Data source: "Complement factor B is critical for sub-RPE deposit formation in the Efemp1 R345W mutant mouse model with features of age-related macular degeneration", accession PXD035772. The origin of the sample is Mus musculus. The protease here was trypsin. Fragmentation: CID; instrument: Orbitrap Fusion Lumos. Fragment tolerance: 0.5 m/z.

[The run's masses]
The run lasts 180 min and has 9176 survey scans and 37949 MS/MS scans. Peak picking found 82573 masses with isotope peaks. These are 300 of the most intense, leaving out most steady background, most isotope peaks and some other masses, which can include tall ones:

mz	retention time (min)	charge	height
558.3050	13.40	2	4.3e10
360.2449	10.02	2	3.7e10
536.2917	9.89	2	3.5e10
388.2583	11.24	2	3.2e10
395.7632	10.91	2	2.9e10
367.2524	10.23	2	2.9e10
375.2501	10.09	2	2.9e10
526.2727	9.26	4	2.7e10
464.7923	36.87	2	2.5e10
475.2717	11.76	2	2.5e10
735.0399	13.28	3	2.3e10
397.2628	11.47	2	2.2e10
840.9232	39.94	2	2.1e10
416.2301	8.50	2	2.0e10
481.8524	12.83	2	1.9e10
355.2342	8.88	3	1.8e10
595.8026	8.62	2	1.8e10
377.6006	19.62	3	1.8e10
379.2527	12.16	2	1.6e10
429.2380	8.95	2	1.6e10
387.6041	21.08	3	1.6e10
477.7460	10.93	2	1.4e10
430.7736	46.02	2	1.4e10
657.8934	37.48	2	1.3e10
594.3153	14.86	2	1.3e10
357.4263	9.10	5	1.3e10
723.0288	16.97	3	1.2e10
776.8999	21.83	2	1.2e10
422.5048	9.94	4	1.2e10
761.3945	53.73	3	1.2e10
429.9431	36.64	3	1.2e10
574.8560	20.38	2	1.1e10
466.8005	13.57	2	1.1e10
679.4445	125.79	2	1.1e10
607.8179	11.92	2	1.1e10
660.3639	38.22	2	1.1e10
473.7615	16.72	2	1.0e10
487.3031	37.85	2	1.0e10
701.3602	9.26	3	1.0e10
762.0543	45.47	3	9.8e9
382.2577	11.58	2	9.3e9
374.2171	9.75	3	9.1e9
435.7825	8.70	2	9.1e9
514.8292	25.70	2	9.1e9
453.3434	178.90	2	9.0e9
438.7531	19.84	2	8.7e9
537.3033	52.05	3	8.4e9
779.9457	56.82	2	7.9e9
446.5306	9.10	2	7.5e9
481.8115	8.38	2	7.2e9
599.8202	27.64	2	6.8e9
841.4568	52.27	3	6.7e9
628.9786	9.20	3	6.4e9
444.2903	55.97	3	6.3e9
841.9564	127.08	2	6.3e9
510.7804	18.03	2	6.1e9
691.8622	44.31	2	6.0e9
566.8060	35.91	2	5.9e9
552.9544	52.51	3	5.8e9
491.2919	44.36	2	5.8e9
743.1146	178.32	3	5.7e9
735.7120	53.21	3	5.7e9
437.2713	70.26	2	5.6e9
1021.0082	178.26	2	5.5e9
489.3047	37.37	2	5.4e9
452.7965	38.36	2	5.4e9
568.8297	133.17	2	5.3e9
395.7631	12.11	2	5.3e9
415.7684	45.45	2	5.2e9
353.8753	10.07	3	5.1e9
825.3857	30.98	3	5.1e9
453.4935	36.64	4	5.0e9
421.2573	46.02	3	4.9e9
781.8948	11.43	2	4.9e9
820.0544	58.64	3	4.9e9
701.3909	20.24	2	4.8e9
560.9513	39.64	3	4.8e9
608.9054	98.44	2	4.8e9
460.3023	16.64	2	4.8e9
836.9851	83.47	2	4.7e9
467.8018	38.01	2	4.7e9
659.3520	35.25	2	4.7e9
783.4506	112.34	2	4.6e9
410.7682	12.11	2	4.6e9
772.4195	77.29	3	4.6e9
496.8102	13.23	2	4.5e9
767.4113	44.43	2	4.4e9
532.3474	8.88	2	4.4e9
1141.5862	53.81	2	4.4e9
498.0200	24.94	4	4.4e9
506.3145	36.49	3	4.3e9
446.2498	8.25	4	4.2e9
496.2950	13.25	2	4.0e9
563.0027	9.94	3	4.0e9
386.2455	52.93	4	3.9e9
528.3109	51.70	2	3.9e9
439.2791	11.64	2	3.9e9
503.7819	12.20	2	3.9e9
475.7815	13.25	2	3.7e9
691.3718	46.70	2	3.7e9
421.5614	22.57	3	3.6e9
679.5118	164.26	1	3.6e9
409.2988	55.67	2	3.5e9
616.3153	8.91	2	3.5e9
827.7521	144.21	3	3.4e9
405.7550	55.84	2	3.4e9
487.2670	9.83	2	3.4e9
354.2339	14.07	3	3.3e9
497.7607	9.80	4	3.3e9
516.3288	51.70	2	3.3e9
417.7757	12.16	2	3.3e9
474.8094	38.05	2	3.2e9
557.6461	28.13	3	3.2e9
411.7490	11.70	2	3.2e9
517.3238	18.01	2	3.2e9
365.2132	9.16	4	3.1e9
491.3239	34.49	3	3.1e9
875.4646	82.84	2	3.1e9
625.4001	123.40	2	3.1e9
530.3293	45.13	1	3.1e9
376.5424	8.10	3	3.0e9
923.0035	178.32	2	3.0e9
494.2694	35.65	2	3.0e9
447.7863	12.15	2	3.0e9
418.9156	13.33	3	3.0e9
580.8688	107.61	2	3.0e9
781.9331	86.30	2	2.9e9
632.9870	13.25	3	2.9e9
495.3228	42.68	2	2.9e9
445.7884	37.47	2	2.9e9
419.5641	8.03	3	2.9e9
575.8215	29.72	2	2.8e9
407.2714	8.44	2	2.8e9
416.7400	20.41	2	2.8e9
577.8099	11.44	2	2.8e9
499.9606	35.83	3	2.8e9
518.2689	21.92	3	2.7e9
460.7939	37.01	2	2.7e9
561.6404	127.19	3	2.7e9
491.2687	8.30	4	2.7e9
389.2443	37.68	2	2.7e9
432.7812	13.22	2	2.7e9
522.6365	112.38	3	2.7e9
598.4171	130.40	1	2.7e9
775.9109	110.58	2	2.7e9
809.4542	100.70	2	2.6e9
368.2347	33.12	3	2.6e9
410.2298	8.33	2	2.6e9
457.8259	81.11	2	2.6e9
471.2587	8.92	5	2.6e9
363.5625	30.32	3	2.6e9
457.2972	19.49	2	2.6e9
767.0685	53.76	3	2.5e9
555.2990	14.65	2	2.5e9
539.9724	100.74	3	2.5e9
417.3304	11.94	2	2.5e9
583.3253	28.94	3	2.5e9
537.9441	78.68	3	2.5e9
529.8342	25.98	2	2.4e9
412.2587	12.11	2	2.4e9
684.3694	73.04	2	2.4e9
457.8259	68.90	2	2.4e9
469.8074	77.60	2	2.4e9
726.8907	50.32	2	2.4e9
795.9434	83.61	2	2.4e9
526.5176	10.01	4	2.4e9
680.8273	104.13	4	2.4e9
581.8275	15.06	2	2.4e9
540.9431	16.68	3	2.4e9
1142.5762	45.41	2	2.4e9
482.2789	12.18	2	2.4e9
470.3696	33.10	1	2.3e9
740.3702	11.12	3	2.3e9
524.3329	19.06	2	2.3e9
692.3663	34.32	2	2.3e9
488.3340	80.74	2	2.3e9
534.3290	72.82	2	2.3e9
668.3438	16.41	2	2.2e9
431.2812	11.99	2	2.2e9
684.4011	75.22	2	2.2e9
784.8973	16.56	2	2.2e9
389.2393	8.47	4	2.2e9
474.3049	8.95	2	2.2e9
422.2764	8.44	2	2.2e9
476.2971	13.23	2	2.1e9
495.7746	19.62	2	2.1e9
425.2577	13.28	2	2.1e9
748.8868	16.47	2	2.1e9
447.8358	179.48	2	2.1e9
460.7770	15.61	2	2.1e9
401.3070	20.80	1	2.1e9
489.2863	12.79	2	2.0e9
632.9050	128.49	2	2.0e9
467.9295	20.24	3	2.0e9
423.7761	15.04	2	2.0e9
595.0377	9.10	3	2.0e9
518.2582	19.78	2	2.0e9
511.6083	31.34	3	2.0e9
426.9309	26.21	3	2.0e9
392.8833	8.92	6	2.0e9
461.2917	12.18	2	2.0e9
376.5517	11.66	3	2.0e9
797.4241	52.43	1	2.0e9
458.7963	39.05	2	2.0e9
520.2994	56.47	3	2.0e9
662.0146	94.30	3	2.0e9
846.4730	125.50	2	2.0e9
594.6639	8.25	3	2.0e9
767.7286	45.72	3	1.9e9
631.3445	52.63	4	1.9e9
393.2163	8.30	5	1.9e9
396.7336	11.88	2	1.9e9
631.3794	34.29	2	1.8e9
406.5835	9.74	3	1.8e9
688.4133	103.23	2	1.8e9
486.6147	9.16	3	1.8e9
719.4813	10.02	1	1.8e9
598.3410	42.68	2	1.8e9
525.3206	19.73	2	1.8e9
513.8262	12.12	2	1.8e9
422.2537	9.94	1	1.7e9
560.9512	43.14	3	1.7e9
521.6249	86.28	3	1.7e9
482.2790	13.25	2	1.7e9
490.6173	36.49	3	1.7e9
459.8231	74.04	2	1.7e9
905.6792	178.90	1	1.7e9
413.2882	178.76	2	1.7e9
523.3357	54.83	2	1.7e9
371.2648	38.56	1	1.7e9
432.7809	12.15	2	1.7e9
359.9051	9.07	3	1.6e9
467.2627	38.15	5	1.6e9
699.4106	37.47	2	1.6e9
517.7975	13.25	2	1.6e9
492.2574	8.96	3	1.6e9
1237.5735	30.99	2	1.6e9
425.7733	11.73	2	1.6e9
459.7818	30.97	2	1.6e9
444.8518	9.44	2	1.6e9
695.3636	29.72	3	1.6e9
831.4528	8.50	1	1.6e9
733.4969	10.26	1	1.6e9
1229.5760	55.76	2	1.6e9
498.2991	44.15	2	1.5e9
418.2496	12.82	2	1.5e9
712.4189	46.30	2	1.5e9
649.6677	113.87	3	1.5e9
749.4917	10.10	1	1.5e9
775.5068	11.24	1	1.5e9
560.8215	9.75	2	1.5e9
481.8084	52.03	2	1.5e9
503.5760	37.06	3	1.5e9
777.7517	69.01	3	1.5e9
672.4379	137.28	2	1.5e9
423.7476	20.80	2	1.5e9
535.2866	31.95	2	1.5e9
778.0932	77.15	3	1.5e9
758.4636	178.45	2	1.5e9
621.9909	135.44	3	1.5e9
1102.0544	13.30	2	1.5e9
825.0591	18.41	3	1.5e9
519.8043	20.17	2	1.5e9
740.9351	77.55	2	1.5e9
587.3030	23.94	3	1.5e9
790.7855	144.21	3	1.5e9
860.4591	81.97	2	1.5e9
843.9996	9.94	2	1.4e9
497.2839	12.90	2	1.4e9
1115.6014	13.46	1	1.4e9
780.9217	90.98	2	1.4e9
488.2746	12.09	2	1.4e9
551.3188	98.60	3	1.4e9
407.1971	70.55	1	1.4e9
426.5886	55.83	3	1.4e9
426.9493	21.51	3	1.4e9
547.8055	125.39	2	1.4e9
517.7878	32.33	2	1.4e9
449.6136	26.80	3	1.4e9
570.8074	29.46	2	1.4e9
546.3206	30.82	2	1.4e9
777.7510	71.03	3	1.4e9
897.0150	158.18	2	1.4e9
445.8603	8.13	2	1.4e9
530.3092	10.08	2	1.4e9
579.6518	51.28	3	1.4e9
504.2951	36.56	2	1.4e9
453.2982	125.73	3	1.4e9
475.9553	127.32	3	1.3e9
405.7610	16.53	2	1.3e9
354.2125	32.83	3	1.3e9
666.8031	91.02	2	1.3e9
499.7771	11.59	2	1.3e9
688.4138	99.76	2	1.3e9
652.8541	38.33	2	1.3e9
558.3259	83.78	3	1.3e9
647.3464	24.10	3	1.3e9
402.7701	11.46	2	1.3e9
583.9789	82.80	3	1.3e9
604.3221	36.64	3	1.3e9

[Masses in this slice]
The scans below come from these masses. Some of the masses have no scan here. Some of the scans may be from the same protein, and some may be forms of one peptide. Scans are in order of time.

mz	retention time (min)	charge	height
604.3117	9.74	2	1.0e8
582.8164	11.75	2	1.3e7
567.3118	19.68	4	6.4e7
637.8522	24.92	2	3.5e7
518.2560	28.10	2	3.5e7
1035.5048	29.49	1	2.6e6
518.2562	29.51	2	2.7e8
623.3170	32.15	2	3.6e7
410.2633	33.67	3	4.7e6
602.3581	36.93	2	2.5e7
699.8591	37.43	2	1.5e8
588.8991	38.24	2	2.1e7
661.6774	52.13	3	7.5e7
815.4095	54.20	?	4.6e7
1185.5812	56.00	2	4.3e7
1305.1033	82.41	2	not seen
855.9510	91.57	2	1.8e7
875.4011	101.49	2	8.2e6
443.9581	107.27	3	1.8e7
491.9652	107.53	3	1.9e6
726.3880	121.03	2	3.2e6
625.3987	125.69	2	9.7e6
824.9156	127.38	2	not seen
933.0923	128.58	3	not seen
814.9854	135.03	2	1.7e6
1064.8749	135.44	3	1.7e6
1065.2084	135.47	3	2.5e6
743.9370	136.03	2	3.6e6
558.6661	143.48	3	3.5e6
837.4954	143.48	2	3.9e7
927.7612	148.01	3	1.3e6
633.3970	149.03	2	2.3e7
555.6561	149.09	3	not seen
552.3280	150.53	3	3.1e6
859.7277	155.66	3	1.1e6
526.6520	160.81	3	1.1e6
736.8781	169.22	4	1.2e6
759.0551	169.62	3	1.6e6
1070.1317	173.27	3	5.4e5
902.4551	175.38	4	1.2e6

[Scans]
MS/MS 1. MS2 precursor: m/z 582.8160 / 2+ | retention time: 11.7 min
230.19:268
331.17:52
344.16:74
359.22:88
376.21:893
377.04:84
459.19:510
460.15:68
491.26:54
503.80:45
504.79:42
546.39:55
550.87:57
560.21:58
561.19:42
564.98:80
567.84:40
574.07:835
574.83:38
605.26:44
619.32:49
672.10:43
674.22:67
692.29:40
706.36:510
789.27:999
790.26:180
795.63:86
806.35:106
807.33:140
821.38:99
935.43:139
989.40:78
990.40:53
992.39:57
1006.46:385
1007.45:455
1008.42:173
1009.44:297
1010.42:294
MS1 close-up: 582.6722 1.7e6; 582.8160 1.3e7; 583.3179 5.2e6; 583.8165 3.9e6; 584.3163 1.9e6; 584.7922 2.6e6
Explained peaks:
- 331.17: a1+
- 359.22: b1+ or y1-NH3+
- 376.21: y1+
- 377.04: y1+ isotope
- 491.26: y2+
- 560.21: b3+
- 574.07: precursor-H2O++
- 605.26: y4+
- 674.22: b5+
- 789.27: b6+
- 790.26: b6+ isotope
- 806.35: y6+
Candidate: (tmt)-ESNGGDK(tmt)
Assignment confidence: highly likely
Protein: Dual specificity protein phosphatase 19 (Dusp19, Q8K4T5)

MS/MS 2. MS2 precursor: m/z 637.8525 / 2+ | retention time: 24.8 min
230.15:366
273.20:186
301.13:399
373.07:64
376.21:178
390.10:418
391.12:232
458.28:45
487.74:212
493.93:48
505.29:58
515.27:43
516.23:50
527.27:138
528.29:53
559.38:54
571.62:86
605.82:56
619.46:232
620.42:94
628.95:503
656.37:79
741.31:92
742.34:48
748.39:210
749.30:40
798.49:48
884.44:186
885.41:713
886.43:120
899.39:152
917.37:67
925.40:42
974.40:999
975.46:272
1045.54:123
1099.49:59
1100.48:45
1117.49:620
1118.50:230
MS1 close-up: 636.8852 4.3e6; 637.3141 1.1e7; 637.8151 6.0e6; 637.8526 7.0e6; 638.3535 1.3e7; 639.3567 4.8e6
Explained peaks:
- 273.20: a1+
- 301.13: b1+
- 376.21: y1+
- 487.74: y6++
- 505.29: y2+
- 527.27: b3+
- 528.29: b3+ isotope
- 619.46: y3+
- 620.42: y3+ isotope
- 628.95: precursor-H2O++
- 656.37: b4+
- 748.39: y4+
- 749.30: y4+ isotope
- 899.39: b6+
- 974.40: y6+
- 975.46: y6+ isotope
Candidate: (tmt)-APEENEK(tmt)
Assignment confidence: almost certain
Protein: Ig delta chain C region membrane-bound form (P01882)

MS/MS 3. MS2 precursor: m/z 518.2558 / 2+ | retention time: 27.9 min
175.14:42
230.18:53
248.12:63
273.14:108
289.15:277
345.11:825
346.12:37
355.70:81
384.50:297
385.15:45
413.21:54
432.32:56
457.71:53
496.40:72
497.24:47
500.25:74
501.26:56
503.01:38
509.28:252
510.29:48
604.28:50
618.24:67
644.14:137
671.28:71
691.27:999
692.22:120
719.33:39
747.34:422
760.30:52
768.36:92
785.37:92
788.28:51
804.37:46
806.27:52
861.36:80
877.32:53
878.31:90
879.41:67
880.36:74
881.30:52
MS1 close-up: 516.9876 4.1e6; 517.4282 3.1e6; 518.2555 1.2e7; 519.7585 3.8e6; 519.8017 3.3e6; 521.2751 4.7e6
Explained peaks:
- 175.14: y1+
- 289.15: y3+
- 345.11: b1+
- 432.32: b2+
- 509.28: precursor-H2O++
- 604.28: y5+
- 618.24: b3+
- 691.27: y6+
- 692.22: y6+ isotope
- 719.33: a4+
- 747.34: b4+
- 804.37: b5+
- 861.36: b6+
Candidate: (tmt)-DSWEGGR
Assignment confidence: highly likely
Protein: Transmembrane glycoprotein NMB (Gpnmb, Q99P91)

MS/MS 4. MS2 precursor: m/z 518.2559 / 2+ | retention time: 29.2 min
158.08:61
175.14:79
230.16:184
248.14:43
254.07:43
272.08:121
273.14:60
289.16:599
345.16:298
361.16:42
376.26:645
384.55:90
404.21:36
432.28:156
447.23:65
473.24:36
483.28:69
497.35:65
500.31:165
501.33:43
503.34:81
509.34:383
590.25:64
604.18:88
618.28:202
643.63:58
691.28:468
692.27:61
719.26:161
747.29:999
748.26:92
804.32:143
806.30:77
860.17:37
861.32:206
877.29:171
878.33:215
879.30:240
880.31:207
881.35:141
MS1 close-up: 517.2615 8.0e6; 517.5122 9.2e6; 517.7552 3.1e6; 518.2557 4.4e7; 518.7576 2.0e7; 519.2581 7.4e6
The same precursor as scan 3. The peaks in common include that scan's b3+, b4+, b5+, b6+, y1+, y3+, y5+ and y6+.
Explained peaks:
- 158.08: y1-NH3+
- 175.14: y1+
- 272.08: y3-NH3+
- 289.16: y3+
- 345.16: b1+
- 404.21: a2+
- 432.28: b2+
- 509.34: precursor-H2O++
- 590.25: a3+
- 604.18: y5+
- 618.28: b3+
- 691.28: y6+
- 692.27: y6+ isotope
- 747.29: b4+
- 748.26: b4+ isotope
- 804.32: b5+
- 861.32: b6+
Candidate: (tmt)-DSWEGGR
Assignment confidence: almost certain
Protein: Transmembrane glycoprotein NMB (Gpnmb, Q99P91)

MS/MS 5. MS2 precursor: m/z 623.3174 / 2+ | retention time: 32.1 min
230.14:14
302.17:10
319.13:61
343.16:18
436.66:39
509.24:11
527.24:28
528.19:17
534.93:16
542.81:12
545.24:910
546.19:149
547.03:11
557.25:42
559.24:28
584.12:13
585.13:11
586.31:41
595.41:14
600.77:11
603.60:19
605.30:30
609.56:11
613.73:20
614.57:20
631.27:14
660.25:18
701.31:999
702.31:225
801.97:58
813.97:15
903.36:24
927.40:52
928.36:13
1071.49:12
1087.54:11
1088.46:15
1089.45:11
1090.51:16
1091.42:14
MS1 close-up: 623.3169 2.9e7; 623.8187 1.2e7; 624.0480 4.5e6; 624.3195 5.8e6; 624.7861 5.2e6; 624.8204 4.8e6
Explained peaks:
- 319.13: y3+
- 527.24: y5-H2O+
- 545.24: y5+
- 546.19: y5+ isotope
- 586.31: b3+
- 701.31: b4+
- 702.31: b4+ isotope
- 903.36: y8+
- 927.40: b6+
- 928.36: b6+ isotope
- 1071.49: b8+
Candidate: (tmt)-LNEDPEGSR
Assignment confidence: highly likely
Protein: ADP-ribose glycohydrolase OARD1 (Oard1, Q8R5F3)

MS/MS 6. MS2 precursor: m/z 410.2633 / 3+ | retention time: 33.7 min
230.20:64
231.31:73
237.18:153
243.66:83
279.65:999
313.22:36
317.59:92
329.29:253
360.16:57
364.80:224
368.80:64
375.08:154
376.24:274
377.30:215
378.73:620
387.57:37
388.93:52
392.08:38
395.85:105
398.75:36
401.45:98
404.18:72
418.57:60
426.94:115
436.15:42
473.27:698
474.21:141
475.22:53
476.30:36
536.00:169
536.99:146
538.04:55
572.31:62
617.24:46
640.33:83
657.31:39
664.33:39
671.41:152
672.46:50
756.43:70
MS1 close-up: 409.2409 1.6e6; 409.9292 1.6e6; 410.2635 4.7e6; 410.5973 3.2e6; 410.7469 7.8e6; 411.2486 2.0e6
Explained peaks:
- 237.18: b2++
- 329.29: b4++
- 376.24: y1+
- 378.73: y5++
- 473.27: b2+
- 474.21: b2+ isotope
- 572.31: y3+
- 657.31: b4+
- 756.43: y5+
Candidate: (tmt)-RSPSPVK(tmt)
Assignment confidence: highly likely
Protein: Fibroblast growth factor 5 (Fgf5, P15656)

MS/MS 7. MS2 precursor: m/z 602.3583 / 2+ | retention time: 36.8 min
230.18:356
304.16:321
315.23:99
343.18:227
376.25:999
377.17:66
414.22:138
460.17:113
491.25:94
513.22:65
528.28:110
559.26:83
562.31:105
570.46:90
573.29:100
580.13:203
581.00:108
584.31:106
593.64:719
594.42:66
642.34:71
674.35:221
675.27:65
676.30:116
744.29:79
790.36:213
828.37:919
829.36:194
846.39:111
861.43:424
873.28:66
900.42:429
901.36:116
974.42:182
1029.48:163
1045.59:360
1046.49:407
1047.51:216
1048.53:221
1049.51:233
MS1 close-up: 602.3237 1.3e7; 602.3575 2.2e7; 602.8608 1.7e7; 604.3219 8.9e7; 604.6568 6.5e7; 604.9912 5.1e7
Explained peaks:
- 315.23: a1+
- 343.18: b1+
- 376.25: y1+
- 377.17: y1+ isotope
- 414.22: b2+
- 491.25: y2+
- 528.28: b3+
- 562.31: y3+
- 593.64: precursor-H2O++
- 642.34: b4+
- 676.30: y4+
- 790.36: y5+
- 828.37: b6+
- 829.36: b6+ isotope
- 861.43: y6+
Candidate: (tmt)-LANNADK(tmt)
Assignment confidence: almost certain
Protein: Transmembrane and coiled-coil domains protein 2 (Tmcc2, Q80W04)

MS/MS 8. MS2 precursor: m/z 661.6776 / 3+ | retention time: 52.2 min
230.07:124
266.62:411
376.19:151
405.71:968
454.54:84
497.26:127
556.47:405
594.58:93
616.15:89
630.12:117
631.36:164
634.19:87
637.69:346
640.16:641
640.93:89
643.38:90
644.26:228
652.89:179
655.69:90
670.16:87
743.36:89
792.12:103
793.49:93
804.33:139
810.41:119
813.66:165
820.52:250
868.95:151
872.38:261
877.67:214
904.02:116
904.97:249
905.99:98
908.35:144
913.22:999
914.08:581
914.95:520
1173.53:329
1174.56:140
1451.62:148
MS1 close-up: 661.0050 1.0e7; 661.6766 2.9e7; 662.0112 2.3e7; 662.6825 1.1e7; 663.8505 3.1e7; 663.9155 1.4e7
Explained peaks:
- 266.62: y2++
- 376.19: y1+
- 405.71: y4++
- 497.26: b4-H2O+
- 556.47: y7++
- 644.26: b5+
- 655.69: precursor-H2O+++
- 670.16: y9++
- 743.36: b6+
- 792.12: y12++
- 793.49: y4-NH3+
- 804.33: b13++
- 810.41: y4+
- 820.52: y13++
- 872.38: b7+
- 908.35: y5-NH3+
- 1173.53: b10+
- 1174.56: b10+ isotope
- 1451.62: b12+
Candidate: (tmt)-NGGGEVESVDYDRK(tmt)
Assignment confidence: almost certain
Protein: N-myc-interactor (Nmi, O35309)

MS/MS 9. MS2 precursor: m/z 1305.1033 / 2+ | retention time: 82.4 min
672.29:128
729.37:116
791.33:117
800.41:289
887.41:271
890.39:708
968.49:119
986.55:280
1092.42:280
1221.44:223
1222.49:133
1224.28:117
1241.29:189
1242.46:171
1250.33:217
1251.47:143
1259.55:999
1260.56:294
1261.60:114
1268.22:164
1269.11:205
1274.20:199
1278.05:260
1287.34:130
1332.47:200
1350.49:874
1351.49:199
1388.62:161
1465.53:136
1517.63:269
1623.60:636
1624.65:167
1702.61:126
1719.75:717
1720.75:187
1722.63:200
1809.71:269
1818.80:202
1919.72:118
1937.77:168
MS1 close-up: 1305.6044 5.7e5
Explained peaks:
- 672.29: b4+
- 729.37: b5+
- 791.33: y6+
- 800.41: b6+
- 887.41: b7+
- 890.39: y7+
- 968.49: b8-H2O+
- 986.55: b8+
- 1092.42: y9+
- 1221.44: y10+
- 1222.49: y10+ isotope
- 1259.55: b11+
- 1260.56: b11+ isotope
- 1332.47: y11-H2O+
- 1350.49: y11+
- 1351.49: y11+ isotope
- 1388.62: b12+
- 1465.53: y12+
- 1517.63: b13+
- 1623.60: y14+
- 1624.65: y14+ isotope
- 1702.61: b15-NH3+
- 1719.75: b15+
- 1720.75: b15+ isotope
- 1722.63: y15+
- 1809.71: y16+
- 1818.80: b16+
- 1919.72: y18-H2O+ or b17+
- 1937.77: y18+
Candidate: (tmt)-LNQSGASVGTDEESDVTQEEER
Assignment confidence: almost certain
Protein: E3 SUMO-protein ligase RanBP2 (Ranbp2, Q9ERU9)

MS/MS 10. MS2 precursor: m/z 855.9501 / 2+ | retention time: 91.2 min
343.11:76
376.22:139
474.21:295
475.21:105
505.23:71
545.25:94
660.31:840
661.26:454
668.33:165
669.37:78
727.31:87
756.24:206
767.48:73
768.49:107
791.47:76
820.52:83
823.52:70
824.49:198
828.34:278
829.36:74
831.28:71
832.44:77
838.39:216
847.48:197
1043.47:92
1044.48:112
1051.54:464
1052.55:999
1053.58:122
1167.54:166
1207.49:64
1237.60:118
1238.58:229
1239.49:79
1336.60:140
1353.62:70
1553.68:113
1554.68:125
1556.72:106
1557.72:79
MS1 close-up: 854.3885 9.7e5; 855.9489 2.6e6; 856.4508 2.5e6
Explained peaks:
- 376.22: y1+
- 474.21: b2+
- 475.21: b2+ isotope
- 505.23: y2+
- 545.25: b3+
- 660.31: b4+
- 661.26: b4+ isotope
- 668.33: y3+
- 669.37: y3+ isotope
- 767.48: y4+
- 831.28: b6+
- 1043.47: b8+
- 1051.54: y7+
- 1237.60: y9+
Candidate: (tmt)-EDAN(deam)GNIVYEK(tmt)
Assignment confidence: almost certain
Protein: Transmembrane glycoprotein NMB (Gpnmb, Q99P91)

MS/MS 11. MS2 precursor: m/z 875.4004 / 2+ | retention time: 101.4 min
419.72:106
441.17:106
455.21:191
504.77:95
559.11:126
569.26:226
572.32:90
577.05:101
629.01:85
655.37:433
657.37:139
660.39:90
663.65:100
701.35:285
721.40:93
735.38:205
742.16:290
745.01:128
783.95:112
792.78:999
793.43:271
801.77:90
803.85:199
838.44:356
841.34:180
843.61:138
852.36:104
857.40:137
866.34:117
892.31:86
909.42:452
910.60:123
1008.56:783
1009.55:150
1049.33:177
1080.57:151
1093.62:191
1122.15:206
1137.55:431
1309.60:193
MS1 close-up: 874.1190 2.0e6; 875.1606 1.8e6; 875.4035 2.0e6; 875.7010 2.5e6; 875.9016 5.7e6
Explained peaks:
- 441.17: y3+
- 455.21: b6++
- 504.77: b7++
- 569.26: b8++
- 572.32: b3+
- 655.37: b10++
- 701.35: b4+
- 735.38: b11++
- 742.16: y6+
- 792.78: b12++
- 838.44: b5+
- 841.34: y7+
- 866.34: precursor-H2O++
- 909.42: b6+
- 910.60: b6+ isotope
- 1008.56: b7+
- 1009.55: b7+ isotope
- 1049.33: y9+
- 1137.55: b8+
- 1309.60: b10+
Candidate: (tmt)-QLTEHAVEGDC(cam)DF
Assignment confidence: almost certain
Protein: Alpha-2-HS-glycoprotein (Ahsg, P29699)

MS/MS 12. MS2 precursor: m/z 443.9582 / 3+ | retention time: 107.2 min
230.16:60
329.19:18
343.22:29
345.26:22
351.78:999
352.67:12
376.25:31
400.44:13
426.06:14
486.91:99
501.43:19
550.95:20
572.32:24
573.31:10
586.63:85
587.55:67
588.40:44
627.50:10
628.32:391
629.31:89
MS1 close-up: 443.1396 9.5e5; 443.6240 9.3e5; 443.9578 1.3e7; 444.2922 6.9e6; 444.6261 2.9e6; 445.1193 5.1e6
Explained peaks:
- 351.78: y4++
- 376.25: y1+
- 572.32: y3-NH3+
- 573.31: y3-NH3+ isotope
- 628.32: b4+
- 629.31: b4+ isotope
Candidate: (tmt)-VLADLGRK(tmt)
Assignment confidence: about even
Protein: Signal recognition particle subunit SRP54 (Srp54, P14576), if the peptide is right

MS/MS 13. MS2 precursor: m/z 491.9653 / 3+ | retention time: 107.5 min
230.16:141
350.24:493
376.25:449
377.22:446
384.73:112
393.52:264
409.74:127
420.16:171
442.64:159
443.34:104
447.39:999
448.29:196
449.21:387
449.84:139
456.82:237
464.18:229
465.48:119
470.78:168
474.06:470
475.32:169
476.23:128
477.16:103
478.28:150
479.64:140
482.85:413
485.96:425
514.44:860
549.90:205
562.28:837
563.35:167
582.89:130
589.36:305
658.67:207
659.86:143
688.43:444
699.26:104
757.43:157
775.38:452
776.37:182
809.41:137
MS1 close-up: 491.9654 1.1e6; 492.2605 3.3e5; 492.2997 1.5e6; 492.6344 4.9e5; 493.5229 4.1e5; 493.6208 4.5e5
Explained peaks:
- 350.24: y4++
- 376.25: y1+
- 384.73: y5-H2O++
- 443.34: y6++
- 447.39: y2+
- 448.29: y2+ isotope
- 456.82: b6++
- 485.96: precursor-H2O+++
- 514.44: b7++
- 549.90: b8++
- 562.28: y3+
- 563.35: y3+ isotope
- 589.36: b3+
- 688.43: b4+
- 699.26: y4+
- 757.43: b5-H2O+
- 775.38: b5+
- 776.37: b5+ isotope
Candidate: (tmt)-LFVVSHDAK(tmt)
Assignment confidence: almost certain
Protein: Neurobeachin like 1 (Nbeal1, E9PYP2)

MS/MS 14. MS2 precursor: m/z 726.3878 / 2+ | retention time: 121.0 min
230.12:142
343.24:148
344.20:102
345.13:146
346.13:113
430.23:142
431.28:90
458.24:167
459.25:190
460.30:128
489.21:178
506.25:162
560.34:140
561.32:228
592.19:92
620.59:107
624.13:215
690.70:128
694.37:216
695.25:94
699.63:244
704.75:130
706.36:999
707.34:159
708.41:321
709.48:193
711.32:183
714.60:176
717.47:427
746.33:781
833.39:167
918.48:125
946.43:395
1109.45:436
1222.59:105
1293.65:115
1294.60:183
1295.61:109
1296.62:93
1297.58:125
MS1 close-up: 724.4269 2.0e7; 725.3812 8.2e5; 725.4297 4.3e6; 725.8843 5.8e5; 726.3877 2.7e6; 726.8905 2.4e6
Explained peaks:
- 343.24: b1+
- 430.23: b2+
- 459.25: y8-H2O++
- 489.21: y4-NH3+ or a3+
- 506.25: y4+
- 706.36: y6+
- 707.34: y6+ isotope
- 717.47: precursor-H2O++
- 746.33: b5+
- 833.39: b6+
- 918.48: a7+ or y8-NH3+
- 946.43: b7+
- 1109.45: y10+
Candidate: (tmt)-ISSNDSLPSFR
Assignment confidence: almost certain
Protein: Rho GTPase-activating protein 18 (Arhgap18, Q8K0Q5)

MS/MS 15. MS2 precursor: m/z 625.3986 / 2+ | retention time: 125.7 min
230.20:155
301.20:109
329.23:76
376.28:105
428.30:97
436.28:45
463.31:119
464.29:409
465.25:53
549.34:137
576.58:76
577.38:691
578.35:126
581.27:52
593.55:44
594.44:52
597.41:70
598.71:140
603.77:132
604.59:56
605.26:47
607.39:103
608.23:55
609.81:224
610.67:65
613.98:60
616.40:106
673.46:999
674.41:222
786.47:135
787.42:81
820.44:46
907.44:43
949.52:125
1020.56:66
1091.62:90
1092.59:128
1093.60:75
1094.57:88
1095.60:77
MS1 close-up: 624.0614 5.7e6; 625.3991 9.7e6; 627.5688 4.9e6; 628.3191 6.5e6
Explained peaks:
- 301.20: b1+
- 376.28: y1+
- 436.28: a2+
- 463.31: y2+
- 464.29: b2+
- 465.25: b2+ isotope
- 549.34: a3+
- 576.58: y3+
- 577.38: b3+
- 578.35: b3+ isotope
- 616.40: precursor-H2O++
- 673.46: y4+
- 786.47: y5+
- 949.52: y6+
Candidate: (tmt)-AYIPISK(tmt)
Assignment confidence: almost certain
Protein: Transmembrane glycoprotein NMB (Gpnmb, Q99P91)

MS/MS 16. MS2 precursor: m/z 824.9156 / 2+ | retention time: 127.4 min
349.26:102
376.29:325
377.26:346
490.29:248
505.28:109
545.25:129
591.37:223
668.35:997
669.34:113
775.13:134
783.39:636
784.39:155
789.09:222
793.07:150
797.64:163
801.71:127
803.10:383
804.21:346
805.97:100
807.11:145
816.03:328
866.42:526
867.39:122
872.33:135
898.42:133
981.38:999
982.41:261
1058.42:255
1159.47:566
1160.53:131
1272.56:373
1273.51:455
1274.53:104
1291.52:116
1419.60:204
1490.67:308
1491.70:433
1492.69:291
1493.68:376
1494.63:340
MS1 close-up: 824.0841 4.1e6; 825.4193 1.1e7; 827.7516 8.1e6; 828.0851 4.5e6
Explained peaks:
- 349.26: a1+
- 376.29: y1+
- 377.26: b1+
- 490.29: b2+
- 505.28: y2+
- 591.37: b3+
- 668.35: y3+
- 669.34: y3+ isotope
- 783.39: y4+
- 784.39: y4+ isotope
- 816.03: precursor-H2O++
- 866.42: b5+
- 867.39: b5+ isotope
- 898.42: y5+
- 981.38: b6+
- 982.41: b6+ isotope
- 1058.42: y6+
- 1159.47: y7+
- 1160.53: y7+ isotope
- 1272.56: y8+
- 1273.51: b8+
- 1274.53: b8+ isotope
Candidate: (tmt)-FLTC(cam)DDYEK(tmt)
Assignment confidence: almost certain
Protein: Inositol 1,4,5-trisphosphate-gated calcium channel ITPR2 (Itpr2, Q9Z329)

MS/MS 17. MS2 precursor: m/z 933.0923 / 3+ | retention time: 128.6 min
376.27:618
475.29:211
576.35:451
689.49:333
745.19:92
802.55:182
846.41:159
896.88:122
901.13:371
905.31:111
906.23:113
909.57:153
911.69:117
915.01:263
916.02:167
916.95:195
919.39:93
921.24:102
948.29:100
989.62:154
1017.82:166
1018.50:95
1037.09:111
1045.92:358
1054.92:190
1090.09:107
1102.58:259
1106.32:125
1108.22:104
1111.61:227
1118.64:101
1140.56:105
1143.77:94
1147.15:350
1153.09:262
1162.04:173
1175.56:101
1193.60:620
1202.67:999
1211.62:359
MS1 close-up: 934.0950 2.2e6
Explained peaks:
- 376.27: y1+
- 475.29: y2+
- 576.35: y3+
- 689.49: y4+
- 745.19: b8-H2O+
- 802.55: y5+
- 846.41: y15++
- 896.88: y16++
- 948.29: b11+
- 989.62: y19++
- 1018.50: y20++
- 1045.92: b24-H2O++
- 1054.92: b24++
- 1090.09: y22++
- 1102.58: b25-H2O++
- 1106.32: b13+
- 1111.61: b25++
- 1118.64: y23++
- 1147.15: y24++
- 1153.09: b26-H2O++
- 1162.04: b26++
- 1202.67: b27-H2O++ or y25-H2O++
- 1211.62: y25++ or b27++
Candidate: (ac)-M(ox)EGEGGGSGGAGTSGDSGDGGEQLLTVK(tmt)
Assignment confidence: almost certain
Protein: Ribosomal protein S6 kinase alpha-5 (Rps6ka5, Q8C050)

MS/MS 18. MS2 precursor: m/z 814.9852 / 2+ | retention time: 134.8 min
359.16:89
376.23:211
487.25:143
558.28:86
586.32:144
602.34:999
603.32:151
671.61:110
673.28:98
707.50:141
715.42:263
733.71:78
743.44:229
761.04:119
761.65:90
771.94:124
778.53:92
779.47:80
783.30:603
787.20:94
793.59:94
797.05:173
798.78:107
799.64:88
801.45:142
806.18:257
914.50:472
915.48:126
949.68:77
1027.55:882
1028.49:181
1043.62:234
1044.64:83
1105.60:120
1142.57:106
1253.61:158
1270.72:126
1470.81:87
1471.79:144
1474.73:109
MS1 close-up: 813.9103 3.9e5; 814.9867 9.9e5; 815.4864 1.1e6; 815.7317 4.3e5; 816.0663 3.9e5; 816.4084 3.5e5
Explained peaks:
- 359.16: b1+
- 376.23: y1+
- 487.25: b2+
- 558.28: a3+
- 586.32: b3+
- 602.34: y3+
- 603.32: y3+ isotope
- 673.28: b4+
- 715.42: y4+
- 783.30: b5-H2O+
- 801.45: b5+
- 806.18: precursor-H2O++
- 914.50: b6+
- 915.48: b6+ isotope
- 1027.55: b7+
- 1028.49: b7+ isotope
- 1043.62: y7+
- 1044.64: y7+ isotope
- 1142.57: y8+
- 1253.61: b9+
- 1270.72: y9+
Candidate: (tmt)-EQVSQLLPEK(tmt)
Assignment confidence: almost certain
Protein: Deoxynucleoside triphosphate triphosphohydrolase SAMHD1 (Samhd1, Q60710)

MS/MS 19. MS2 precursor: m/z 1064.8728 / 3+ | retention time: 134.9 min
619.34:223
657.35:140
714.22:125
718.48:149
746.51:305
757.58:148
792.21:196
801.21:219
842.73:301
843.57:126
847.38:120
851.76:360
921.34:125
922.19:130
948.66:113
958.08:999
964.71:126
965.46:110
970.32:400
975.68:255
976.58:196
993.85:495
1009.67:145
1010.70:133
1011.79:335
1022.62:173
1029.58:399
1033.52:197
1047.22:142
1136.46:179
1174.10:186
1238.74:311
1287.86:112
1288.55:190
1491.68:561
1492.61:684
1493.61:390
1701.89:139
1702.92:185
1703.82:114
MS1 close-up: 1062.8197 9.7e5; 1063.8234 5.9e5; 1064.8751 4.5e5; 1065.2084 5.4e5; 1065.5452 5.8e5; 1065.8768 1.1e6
Explained peaks:
- 619.34: y3+
- 657.35: b11++
- 714.22: b12++
- 718.48: y4+
- 746.51: y10++
- 757.58: b13++
- 792.21: b14-H2O++
- 801.21: b14++
- 842.73: b15-H2O++
- 847.38: y5+
- 851.76: b15++
- 964.71: b17++
- 1009.67: b8+
- 1136.46: y7+
- 1287.86: b22++
- 1491.68: y10+
- 1701.89: b15+
Candidate: (tmt)-RLAALALASSENSSTPEEC(cam)EEVNEK(tmt)
Assignment confidence: almost certain
Protein: Nucleolar protein 56 (Nop56, Q9D6Z1)

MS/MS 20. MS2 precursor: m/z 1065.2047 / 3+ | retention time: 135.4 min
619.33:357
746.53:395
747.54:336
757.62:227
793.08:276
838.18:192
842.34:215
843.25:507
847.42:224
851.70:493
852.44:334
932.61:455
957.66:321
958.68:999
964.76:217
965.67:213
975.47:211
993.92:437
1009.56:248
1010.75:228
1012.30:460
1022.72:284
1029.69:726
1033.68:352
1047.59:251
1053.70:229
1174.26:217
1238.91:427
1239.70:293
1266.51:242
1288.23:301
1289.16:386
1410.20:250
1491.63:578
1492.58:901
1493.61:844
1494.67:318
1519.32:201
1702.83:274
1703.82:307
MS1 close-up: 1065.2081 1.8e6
Explained peaks:
- 619.33: y3+
- 746.53: y10++
- 847.42: y5+
- 851.70: b15++
- 964.76: b17++
- 1009.56: b8+
- 1029.69: b18++
- 1174.26: b20++
- 1238.91: b21++
- 1288.23: b22++
- 1491.63: y10+
- 1702.83: b15+
- 1703.82: b15+ isotope
Candidate: (tmt)-RLAALALASSEN(deam)SSTPEEC(cam)EEVNEK(tmt)
Assignment confidence: about even
Protein: Nucleolar protein 56 (Nop56, Q9D6Z1), if the peptide is right

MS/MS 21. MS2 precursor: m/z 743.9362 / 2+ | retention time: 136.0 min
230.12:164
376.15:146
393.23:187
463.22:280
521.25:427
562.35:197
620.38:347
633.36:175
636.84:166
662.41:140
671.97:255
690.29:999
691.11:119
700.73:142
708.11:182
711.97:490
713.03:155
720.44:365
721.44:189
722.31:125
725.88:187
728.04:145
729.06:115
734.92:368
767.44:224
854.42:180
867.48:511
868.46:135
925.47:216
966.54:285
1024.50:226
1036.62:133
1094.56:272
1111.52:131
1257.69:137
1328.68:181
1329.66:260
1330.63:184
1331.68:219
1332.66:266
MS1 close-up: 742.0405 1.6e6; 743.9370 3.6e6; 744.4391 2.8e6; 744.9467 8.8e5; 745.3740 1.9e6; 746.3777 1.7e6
Explained peaks:
- 376.15: y1+
- 393.23: b1+
- 463.22: y2+
- 521.25: b2+
- 562.35: y3+
- 620.38: b3+
- 633.36: y4+
- 720.44: y5+
- 721.44: y5+ isotope
- 734.92: precursor-H2O++
- 767.44: b4+
- 854.42: b5+
- 867.48: y6+
- 868.46: y6+ isotope
- 925.47: b6+
- 966.54: y7+
- 1024.50: b7+
- 1094.56: y8+ or b8-NH3+
- 1111.52: b8+
Candidate: (tmt)-YQVFSAVSK(tmt)
Assignment confidence: almost certain
Protein: N-myc-interactor (Nmi, O35309)

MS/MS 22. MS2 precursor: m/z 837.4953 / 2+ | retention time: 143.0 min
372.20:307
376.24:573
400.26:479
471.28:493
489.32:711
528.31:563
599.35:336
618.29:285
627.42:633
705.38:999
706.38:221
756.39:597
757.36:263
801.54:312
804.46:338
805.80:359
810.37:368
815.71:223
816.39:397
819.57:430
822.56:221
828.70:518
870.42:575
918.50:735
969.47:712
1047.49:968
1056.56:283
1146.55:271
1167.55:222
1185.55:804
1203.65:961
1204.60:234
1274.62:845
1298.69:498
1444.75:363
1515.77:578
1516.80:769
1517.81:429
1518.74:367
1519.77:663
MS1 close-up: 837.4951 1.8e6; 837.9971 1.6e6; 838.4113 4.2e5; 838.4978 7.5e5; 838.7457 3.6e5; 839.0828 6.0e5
Explained peaks:
- 372.20: a2+
- 376.24: y1+
- 400.26: b2+
- 471.28: b3+
- 489.32: y2+
- 528.31: b4+
- 599.35: a5+
- 618.29: y3+
- 627.42: b5+
- 705.38: y4+
- 706.38: y4+ isotope
- 756.39: b6+
- 757.36: b6+ isotope
- 804.46: y5+
- 828.70: precursor-H2O++
- 870.42: b7+
- 918.50: y6+
- 969.47: b8+
- 1047.49: y7+
- 1056.56: b9+
- 1146.55: y8+
- 1167.55: b10-H2O+
- 1185.55: b10+
- 1203.65: y9+
- 1204.60: y9+ isotope
- 1274.62: y10+
- 1298.69: b11+
Candidate: (tmt)-GLAGVENVSELK(tmt)
Assignment confidence: almost certain
Protein: Glycogen phosphorylase, muscle form (Pygm, Q9WUB3)

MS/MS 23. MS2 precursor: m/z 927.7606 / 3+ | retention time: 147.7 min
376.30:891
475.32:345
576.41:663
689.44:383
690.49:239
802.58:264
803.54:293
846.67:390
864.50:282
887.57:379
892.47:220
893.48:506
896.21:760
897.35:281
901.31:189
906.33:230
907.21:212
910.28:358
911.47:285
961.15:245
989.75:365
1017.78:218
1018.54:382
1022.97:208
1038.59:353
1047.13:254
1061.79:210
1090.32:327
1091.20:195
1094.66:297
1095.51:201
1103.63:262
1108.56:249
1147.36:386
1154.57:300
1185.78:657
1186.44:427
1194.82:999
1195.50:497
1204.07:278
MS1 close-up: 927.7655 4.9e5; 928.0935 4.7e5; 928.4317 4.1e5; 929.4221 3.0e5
Relative to scan 17, this peptide measures about 16.00 Da lighter. Shared peaks include that scan's y1+, y2+, y3+, y4+, y5+, y15++, y19++ and y24++. Moved by the same mass, divided by the ion's charge: that scan's b24++ to 1047.13, b25++ to 1103.63.
Explained peaks:
- 376.30: y1+
- 475.32: y2+
- 576.41: y3+
- 689.44: y4+
- 802.58: y5+
- 846.67: y15++
- 961.15: y18++
- 989.75: y19++
- 1047.13: b24++
- 1061.79: y21++
- 1090.32: b13+ or y22++
- 1094.66: b25-H2O++
- 1103.63: b25++
- 1147.36: y24++
Candidate: (ac)-MEGEGGGSGGAGTSGDSGDGGEQLLTVK(tmt)
Assignment confidence: highly likely
Protein: Ribosomal protein S6 kinase alpha-5 (Rps6ka5, Q8C050)

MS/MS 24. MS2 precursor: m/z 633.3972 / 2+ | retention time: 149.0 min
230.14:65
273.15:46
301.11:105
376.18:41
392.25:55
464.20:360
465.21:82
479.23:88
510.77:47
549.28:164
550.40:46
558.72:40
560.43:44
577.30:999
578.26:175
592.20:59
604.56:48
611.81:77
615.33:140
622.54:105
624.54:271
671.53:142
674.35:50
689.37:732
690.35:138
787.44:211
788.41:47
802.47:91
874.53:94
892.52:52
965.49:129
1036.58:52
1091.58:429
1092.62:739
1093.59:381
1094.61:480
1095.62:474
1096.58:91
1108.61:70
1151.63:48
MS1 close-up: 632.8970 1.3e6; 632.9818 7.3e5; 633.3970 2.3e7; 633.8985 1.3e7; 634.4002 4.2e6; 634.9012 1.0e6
Explained peaks: no assignments
Candidate: no reliable match

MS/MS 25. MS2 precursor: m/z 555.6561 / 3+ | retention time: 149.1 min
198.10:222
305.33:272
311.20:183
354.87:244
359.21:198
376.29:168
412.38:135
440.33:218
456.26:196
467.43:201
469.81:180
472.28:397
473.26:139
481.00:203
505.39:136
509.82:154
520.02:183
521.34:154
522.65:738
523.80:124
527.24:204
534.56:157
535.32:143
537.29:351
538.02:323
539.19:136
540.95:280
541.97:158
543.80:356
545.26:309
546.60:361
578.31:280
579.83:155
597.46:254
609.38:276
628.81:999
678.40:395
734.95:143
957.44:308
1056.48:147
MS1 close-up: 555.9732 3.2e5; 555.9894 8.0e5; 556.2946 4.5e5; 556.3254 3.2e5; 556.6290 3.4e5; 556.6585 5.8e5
Explained peaks:
- 305.33: y5++
- 354.87: y6++
- 359.21: y3+
- 412.38: y7++
- 456.26: b2+
- 469.81: y8++
- 472.28: y4+
- 473.26: y4+ isotope
- 527.24: y9++
- 537.29: b3-H2O+
- 597.46: b9++
- 609.38: y5+
- 957.44: b7+
- 1056.48: b8+
Candidate: (tmt)-LLVGN(deam)DDVHIIAR
Assignment confidence: almost certain
Protein: E3 ubiquitin-protein ligase HUWE1 (Huwe1, Q7TMY8)

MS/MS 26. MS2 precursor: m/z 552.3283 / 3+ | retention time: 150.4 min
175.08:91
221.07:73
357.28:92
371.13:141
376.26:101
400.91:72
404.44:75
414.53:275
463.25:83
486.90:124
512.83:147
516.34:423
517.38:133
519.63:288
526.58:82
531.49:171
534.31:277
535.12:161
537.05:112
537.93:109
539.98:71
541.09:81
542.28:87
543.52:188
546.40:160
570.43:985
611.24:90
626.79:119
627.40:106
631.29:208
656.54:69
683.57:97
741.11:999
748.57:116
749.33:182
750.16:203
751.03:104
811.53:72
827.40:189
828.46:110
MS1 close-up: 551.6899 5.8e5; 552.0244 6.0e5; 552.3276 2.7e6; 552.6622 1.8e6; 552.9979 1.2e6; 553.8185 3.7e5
Explained peaks:
- 175.08: y1+
- 371.13: b4++
- 414.53: y7++ or b5++
- 463.25: b6++
- 512.83: b7++
- 516.34: y4+
- 517.38: y4+ isotope
- 546.40: precursor-H2O+++
- 570.43: b8++
- 631.29: y5+
- 683.57: b10++
- 741.11: b11++
- 811.53: b5-NH3+
- 827.40: y7+
Candidate: (tmt)-REILSPVDIIDR
Assignment confidence: almost certain
Protein: Phospholipid phosphatase 3 (Plpp3, Q99JY8)

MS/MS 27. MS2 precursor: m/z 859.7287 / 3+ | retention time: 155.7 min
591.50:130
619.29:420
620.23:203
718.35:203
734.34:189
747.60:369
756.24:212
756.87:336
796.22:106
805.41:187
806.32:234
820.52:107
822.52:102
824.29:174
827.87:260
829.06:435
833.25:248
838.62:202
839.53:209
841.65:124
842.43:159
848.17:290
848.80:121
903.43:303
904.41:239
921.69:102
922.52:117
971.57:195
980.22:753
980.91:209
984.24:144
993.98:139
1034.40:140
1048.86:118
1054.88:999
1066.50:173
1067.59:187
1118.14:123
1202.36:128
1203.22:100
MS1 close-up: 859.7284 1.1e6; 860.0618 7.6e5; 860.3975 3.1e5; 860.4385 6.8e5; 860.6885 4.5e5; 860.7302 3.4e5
Explained peaks:
- 619.29: y5+
- 718.35: y6+
- 734.34: b5+
- 747.60: b12-H2O++
- 756.24: b12++
- 805.41: b6+
- 829.06: b13-H2O++
- 903.43: y8+
- 922.52: y16++
- 980.22: b16++
- 1034.40: b8+
- 1066.50: y9+
- 1202.36: b20++
Candidate: (tmt)-GDFANANN(deam)FDNTYGQVSEDLR
Assignment confidence: about even
Could also be: (tmt)-GDFANAN(deam)NFDNTYGQVSEDLR [less likely]
Protein: Fibrinogen alpha chain (Fga, E9PV24), if the peptide is right

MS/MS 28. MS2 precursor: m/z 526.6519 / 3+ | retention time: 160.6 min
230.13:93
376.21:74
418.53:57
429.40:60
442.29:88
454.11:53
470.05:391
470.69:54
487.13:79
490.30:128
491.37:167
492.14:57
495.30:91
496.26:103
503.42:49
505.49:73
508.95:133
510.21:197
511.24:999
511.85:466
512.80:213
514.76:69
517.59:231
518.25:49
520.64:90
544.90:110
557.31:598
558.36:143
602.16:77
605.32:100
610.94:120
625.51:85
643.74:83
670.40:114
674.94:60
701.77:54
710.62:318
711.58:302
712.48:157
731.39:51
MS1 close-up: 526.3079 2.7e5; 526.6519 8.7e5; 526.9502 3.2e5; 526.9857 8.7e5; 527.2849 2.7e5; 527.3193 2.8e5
Explained peaks:
- 376.21: y1+
- 442.29: b2+
- 490.30: y2+
- 511.24: y6++
- 520.64: precursor-H2O+++
- 544.90: b7++
- 557.31: b3+
- 558.36: b3+ isotope
- 605.32: y3+
- 625.51: y8++
- 670.40: b4+
Candidate: (tmt)-VLDIFRDNK(tmt)
Assignment confidence: almost certain
Protein: Deoxynucleoside triphosphate triphosphohydrolase SAMHD1 (Samhd1, Q60710)

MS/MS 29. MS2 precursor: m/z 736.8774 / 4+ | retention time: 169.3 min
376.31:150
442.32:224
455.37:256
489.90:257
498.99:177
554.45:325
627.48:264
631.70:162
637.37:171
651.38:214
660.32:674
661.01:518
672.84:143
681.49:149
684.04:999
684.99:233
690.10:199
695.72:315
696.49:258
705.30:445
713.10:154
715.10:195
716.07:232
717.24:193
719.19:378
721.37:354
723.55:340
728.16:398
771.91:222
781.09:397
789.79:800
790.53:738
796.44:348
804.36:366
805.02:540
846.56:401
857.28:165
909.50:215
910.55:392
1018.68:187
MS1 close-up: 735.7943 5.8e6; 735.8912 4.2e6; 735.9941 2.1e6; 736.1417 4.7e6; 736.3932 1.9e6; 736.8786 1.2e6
Explained peaks:
- 376.31: y1+
- 442.32: b2+
- 498.99: b8++
- 627.48: b10++
- 631.70: y10++
- 637.37: y3+
- 660.32: y11++
- 681.49: b5+
- 695.72: y12++
- 789.79: y14++
- 796.44: b6+
- 846.56: y15++
- 909.50: b7+
- 910.55: y16++
- 1018.68: y18++
Candidate: (tmt)-VIPAADLSEQISTAGTEASGTGNM(ox)K(tmt) plus a sodium ion in place of a proton (+21.982 Da), site not determined
Assignment confidence: highly likely
Protein: Glycogen phosphorylase, muscle form (Pygm, Q9WUB3)

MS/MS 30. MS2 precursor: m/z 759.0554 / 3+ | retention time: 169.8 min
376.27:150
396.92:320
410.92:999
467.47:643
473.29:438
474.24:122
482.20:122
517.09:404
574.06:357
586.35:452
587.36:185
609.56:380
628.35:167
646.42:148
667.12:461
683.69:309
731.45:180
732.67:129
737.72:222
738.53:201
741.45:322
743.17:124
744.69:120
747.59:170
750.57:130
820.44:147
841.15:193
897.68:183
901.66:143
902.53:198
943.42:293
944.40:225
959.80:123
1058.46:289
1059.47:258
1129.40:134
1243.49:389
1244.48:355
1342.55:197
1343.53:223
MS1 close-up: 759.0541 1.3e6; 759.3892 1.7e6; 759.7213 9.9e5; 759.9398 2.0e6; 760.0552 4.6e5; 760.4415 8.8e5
Explained peaks:
- 410.92: b5++
- 467.47: b6++
- 473.29: b2+
- 474.24: b2+ isotope
- 482.20: y3+
- 517.09: b7++
- 574.06: b8++
- 586.35: b3+
- 587.36: b3+ isotope
- 609.56: b9++
- 667.12: b10++
- 750.57: b12-H2O++
- 820.44: b5+
- 841.15: b13++
- 897.68: b14++
- 943.42: y7+
- 944.40: y7+ isotope
- 959.80: y16++
- 1058.46: y8+
- 1129.40: y9+
- 1243.49: y10+
- 1244.48: y10+ isotope
- 1342.55: y11+
Candidate: (tmt)-QDLPHLVNADGQYLFC(cam)R
Assignment confidence: almost certain
Protein: Monoglyceride lipase (Mgll, O35678)

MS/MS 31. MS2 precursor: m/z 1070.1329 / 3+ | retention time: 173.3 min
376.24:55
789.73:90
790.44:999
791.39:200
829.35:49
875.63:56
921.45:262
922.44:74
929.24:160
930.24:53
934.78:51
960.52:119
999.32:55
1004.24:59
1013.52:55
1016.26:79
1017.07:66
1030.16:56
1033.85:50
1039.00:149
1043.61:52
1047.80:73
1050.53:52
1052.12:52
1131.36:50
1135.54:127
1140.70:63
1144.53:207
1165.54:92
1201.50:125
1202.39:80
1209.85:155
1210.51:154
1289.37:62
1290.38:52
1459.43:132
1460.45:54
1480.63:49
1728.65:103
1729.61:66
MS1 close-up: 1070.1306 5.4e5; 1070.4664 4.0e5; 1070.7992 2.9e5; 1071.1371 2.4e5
Explained peaks:
- 376.24: y1+
- 790.44: y5+
- 791.39: y5+ isotope
- 875.63: y14++
- 921.45: y6+
- 929.24: b7+
- 930.24: b7+ isotope
- 960.52: y16++
- 999.32: b8-NH3+
- 1004.24: y17++
- 1013.52: b19-H2O++
- 1016.26: b8+
- 1050.53: y7+
- 1131.36: b9+
- 1135.54: b21-H2O++
- 1140.70: y20++
- 1144.53: b21++
- 1165.54: y8+
- 1209.85: b22++
- 1289.37: b11+
- 1290.38: b11+ isotope
- 1459.43: b13+
- 1460.45: b13+ isotope
- 1480.63: y11+
- 1728.65: b16+
- 1729.61: b16+ isotope
Candidate: (ac)-M(ox)M(ox)NNSNYSDASGLGLVDEADEMPSTEK(tmt)
Assignment confidence: highly likely
Protein: Filamin-C (Flnc, Q8VHX6)

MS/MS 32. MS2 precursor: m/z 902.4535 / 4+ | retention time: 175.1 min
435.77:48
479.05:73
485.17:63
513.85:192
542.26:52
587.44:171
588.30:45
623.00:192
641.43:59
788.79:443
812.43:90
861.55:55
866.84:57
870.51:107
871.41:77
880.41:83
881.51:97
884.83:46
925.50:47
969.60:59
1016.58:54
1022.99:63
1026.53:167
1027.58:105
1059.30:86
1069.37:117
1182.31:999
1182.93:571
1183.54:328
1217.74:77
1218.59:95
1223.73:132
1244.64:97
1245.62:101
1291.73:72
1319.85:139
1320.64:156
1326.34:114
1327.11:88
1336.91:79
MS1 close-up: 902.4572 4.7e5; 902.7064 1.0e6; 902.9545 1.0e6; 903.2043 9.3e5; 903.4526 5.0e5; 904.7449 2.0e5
Explained peaks:
- 435.77: b6++
- 479.05: y9++
- 513.85: b8++
- 542.26: y5+
- 587.44: b9++
- 623.00: b10++
- 641.43: b4+
- 788.79: y23+++
- 812.43: y24+++
- 870.51: b6+
- 871.41: b6+ isotope
- 880.41: y26+++
- 969.60: b7+
- 1026.53: b8+
- 1027.58: b8+ isotope
- 1069.37: y10+ or y21++
- 1182.31: y23++
- 1217.74: y24++
- 1244.64: b10+
- 1319.85: y26++
- 1326.34: b24++
Candidate: (tmt)-VQALNDVGFAPEPAAVM(ox)GHSGEDLPM(ox)VAPGNVR
Assignment confidence: highly likely
Protein: Neuronal cell adhesion molecule (Nrcam, Q810U4)

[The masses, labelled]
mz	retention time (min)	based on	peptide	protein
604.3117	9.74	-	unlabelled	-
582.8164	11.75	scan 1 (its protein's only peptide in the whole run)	(tmt)-ESNGGDK(tmt)	Dusp19 (rests on one peptide)
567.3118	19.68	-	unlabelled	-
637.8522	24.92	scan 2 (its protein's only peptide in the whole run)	(tmt)-APEENEK(tmt)	Ig delta chain C region membrane-bound form (P01882) (rests on one peptide)
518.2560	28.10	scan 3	(tmt)-DSWEGGR	Gpnmb
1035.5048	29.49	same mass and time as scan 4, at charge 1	(tmt)-DSWEGGR	Gpnmb
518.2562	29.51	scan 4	(tmt)-DSWEGGR	Gpnmb
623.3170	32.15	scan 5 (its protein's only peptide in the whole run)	(tmt)-LNEDPEGSR	Oard1 (rests on one peptide)
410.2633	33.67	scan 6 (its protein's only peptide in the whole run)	(tmt)-RSPSPVK(tmt)	Fgf5 (rests on one peptide)
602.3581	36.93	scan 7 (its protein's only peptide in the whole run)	(tmt)-LANNADK(tmt)	Tmcc2 (rests on one peptide)
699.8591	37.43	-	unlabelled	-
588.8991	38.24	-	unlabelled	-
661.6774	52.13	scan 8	(tmt)-NGGGEVESVDYDRK(tmt)	Nmi
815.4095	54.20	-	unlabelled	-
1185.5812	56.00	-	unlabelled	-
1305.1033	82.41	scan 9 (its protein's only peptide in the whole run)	(tmt)-LNQSGASVGTDEESDVTQEEER	Ranbp2 (rests on one peptide)
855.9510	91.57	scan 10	(tmt)-EDAN(deam)GNIVYEK(tmt)	Gpnmb
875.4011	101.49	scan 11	(tmt)-QLTEHAVEGDC(cam)DF	Ahsg
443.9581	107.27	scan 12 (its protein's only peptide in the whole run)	(tmt)-VLADLGRK(tmt) (uncertain)	Srp54, if the peptide is right (rests on one peptide)
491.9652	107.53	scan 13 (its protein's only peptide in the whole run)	(tmt)-LFVVSHDAK(tmt)	Nbeal1 (rests on one peptide)
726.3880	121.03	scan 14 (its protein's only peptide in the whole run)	(tmt)-ISSNDSLPSFR	Arhgap18 (rests on one peptide)
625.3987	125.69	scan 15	(tmt)-AYIPISK(tmt)	Gpnmb
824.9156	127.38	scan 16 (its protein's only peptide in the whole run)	(tmt)-FLTC(cam)DDYEK(tmt)	Itpr2 (rests on one peptide)
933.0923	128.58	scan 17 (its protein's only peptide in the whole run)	(ac)-M(ox)EGEGGGSGGAGTSGDSGDGGEQLLTVK(tmt)	Rps6ka5 (rests on one peptide)
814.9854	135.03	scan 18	(tmt)-EQVSQLLPEK(tmt)	Samhd1
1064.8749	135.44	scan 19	(tmt)-RLAALALASSENSSTPEEC(cam)EEVNEK(tmt)	Nop56
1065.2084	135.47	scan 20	(tmt)-RLAALALASSEN(deam)SSTPEEC(cam)EEVNEK(tmt) (only a guess)	Nop56, if the peptide is right
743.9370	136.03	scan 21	(tmt)-YQVFSAVSK(tmt)	Nmi
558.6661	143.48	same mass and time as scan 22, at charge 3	(tmt)-GLAGVENVSELK(tmt)	Pygm
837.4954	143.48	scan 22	(tmt)-GLAGVENVSELK(tmt)	Pygm
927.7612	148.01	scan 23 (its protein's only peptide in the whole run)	(ac)-MEGEGGGSGGAGTSGDSGDGGEQLLTVK(tmt)	Rps6ka5 (rests on one peptide)
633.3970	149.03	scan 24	unlabelled	-
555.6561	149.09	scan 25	(tmt)-LLVGN(deam)DDVHIIAR	Huwe1
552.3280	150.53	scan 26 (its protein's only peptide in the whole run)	(tmt)-REILSPVDIIDR	Plpp3 (rests on one peptide)
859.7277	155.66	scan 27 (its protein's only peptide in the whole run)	(tmt)-GDFANANN(deam)FDNTYGQVSEDLR (only a guess)	Fga, if the peptide is right (rests on one peptide)
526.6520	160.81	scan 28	(tmt)-VLDIFRDNK(tmt)	Samhd1
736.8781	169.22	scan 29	(tmt)-VIPAADLSEQISTAGTEASGTGNM(ox)K(tmt) and a sodium ion in place of a proton (+21.982 Da), position not fixed by the fragments	Pygm
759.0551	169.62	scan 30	(tmt)-QDLPHLVNADGQYLFC(cam)R	Mgll
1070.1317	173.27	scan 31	(ac)-M(ox)M(ox)NNSNYSDASGLGLVDEADEMPSTEK(tmt)	Flnc
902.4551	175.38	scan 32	(tmt)-VQALNDVGFAPEPAAVM(ox)GHSGEDLPM(ox)VAPGNVR	Nrcam

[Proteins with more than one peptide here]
- Scans 3, 4, 10 and 15: 3 peptides of Transmembrane glycoprotein NMB (Gpnmb, Q99P91). These scans cover residues 71-77, 108-118 and 219-225 of its 574 residues.
- Scans 8 and 21: 2 peptides of N-myc-interactor (Nmi, O35309). These scans cover residues 187-200 and 247-255 of its 314 residues.
- Scans 18 and 28: 2 peptides of Deoxynucleoside triphosphate triphosphohydrolase SAMHD1 (Samhd1, Q60710). These scans cover residues 96-104 and 577-586 of its 658 residues.
- Scans 22 and 29: 2 peptides of Glycogen phosphorylase, muscle form (Pygm, Q9WUB3). These scans cover residues 18-29 and 657-681 of its 842 residues.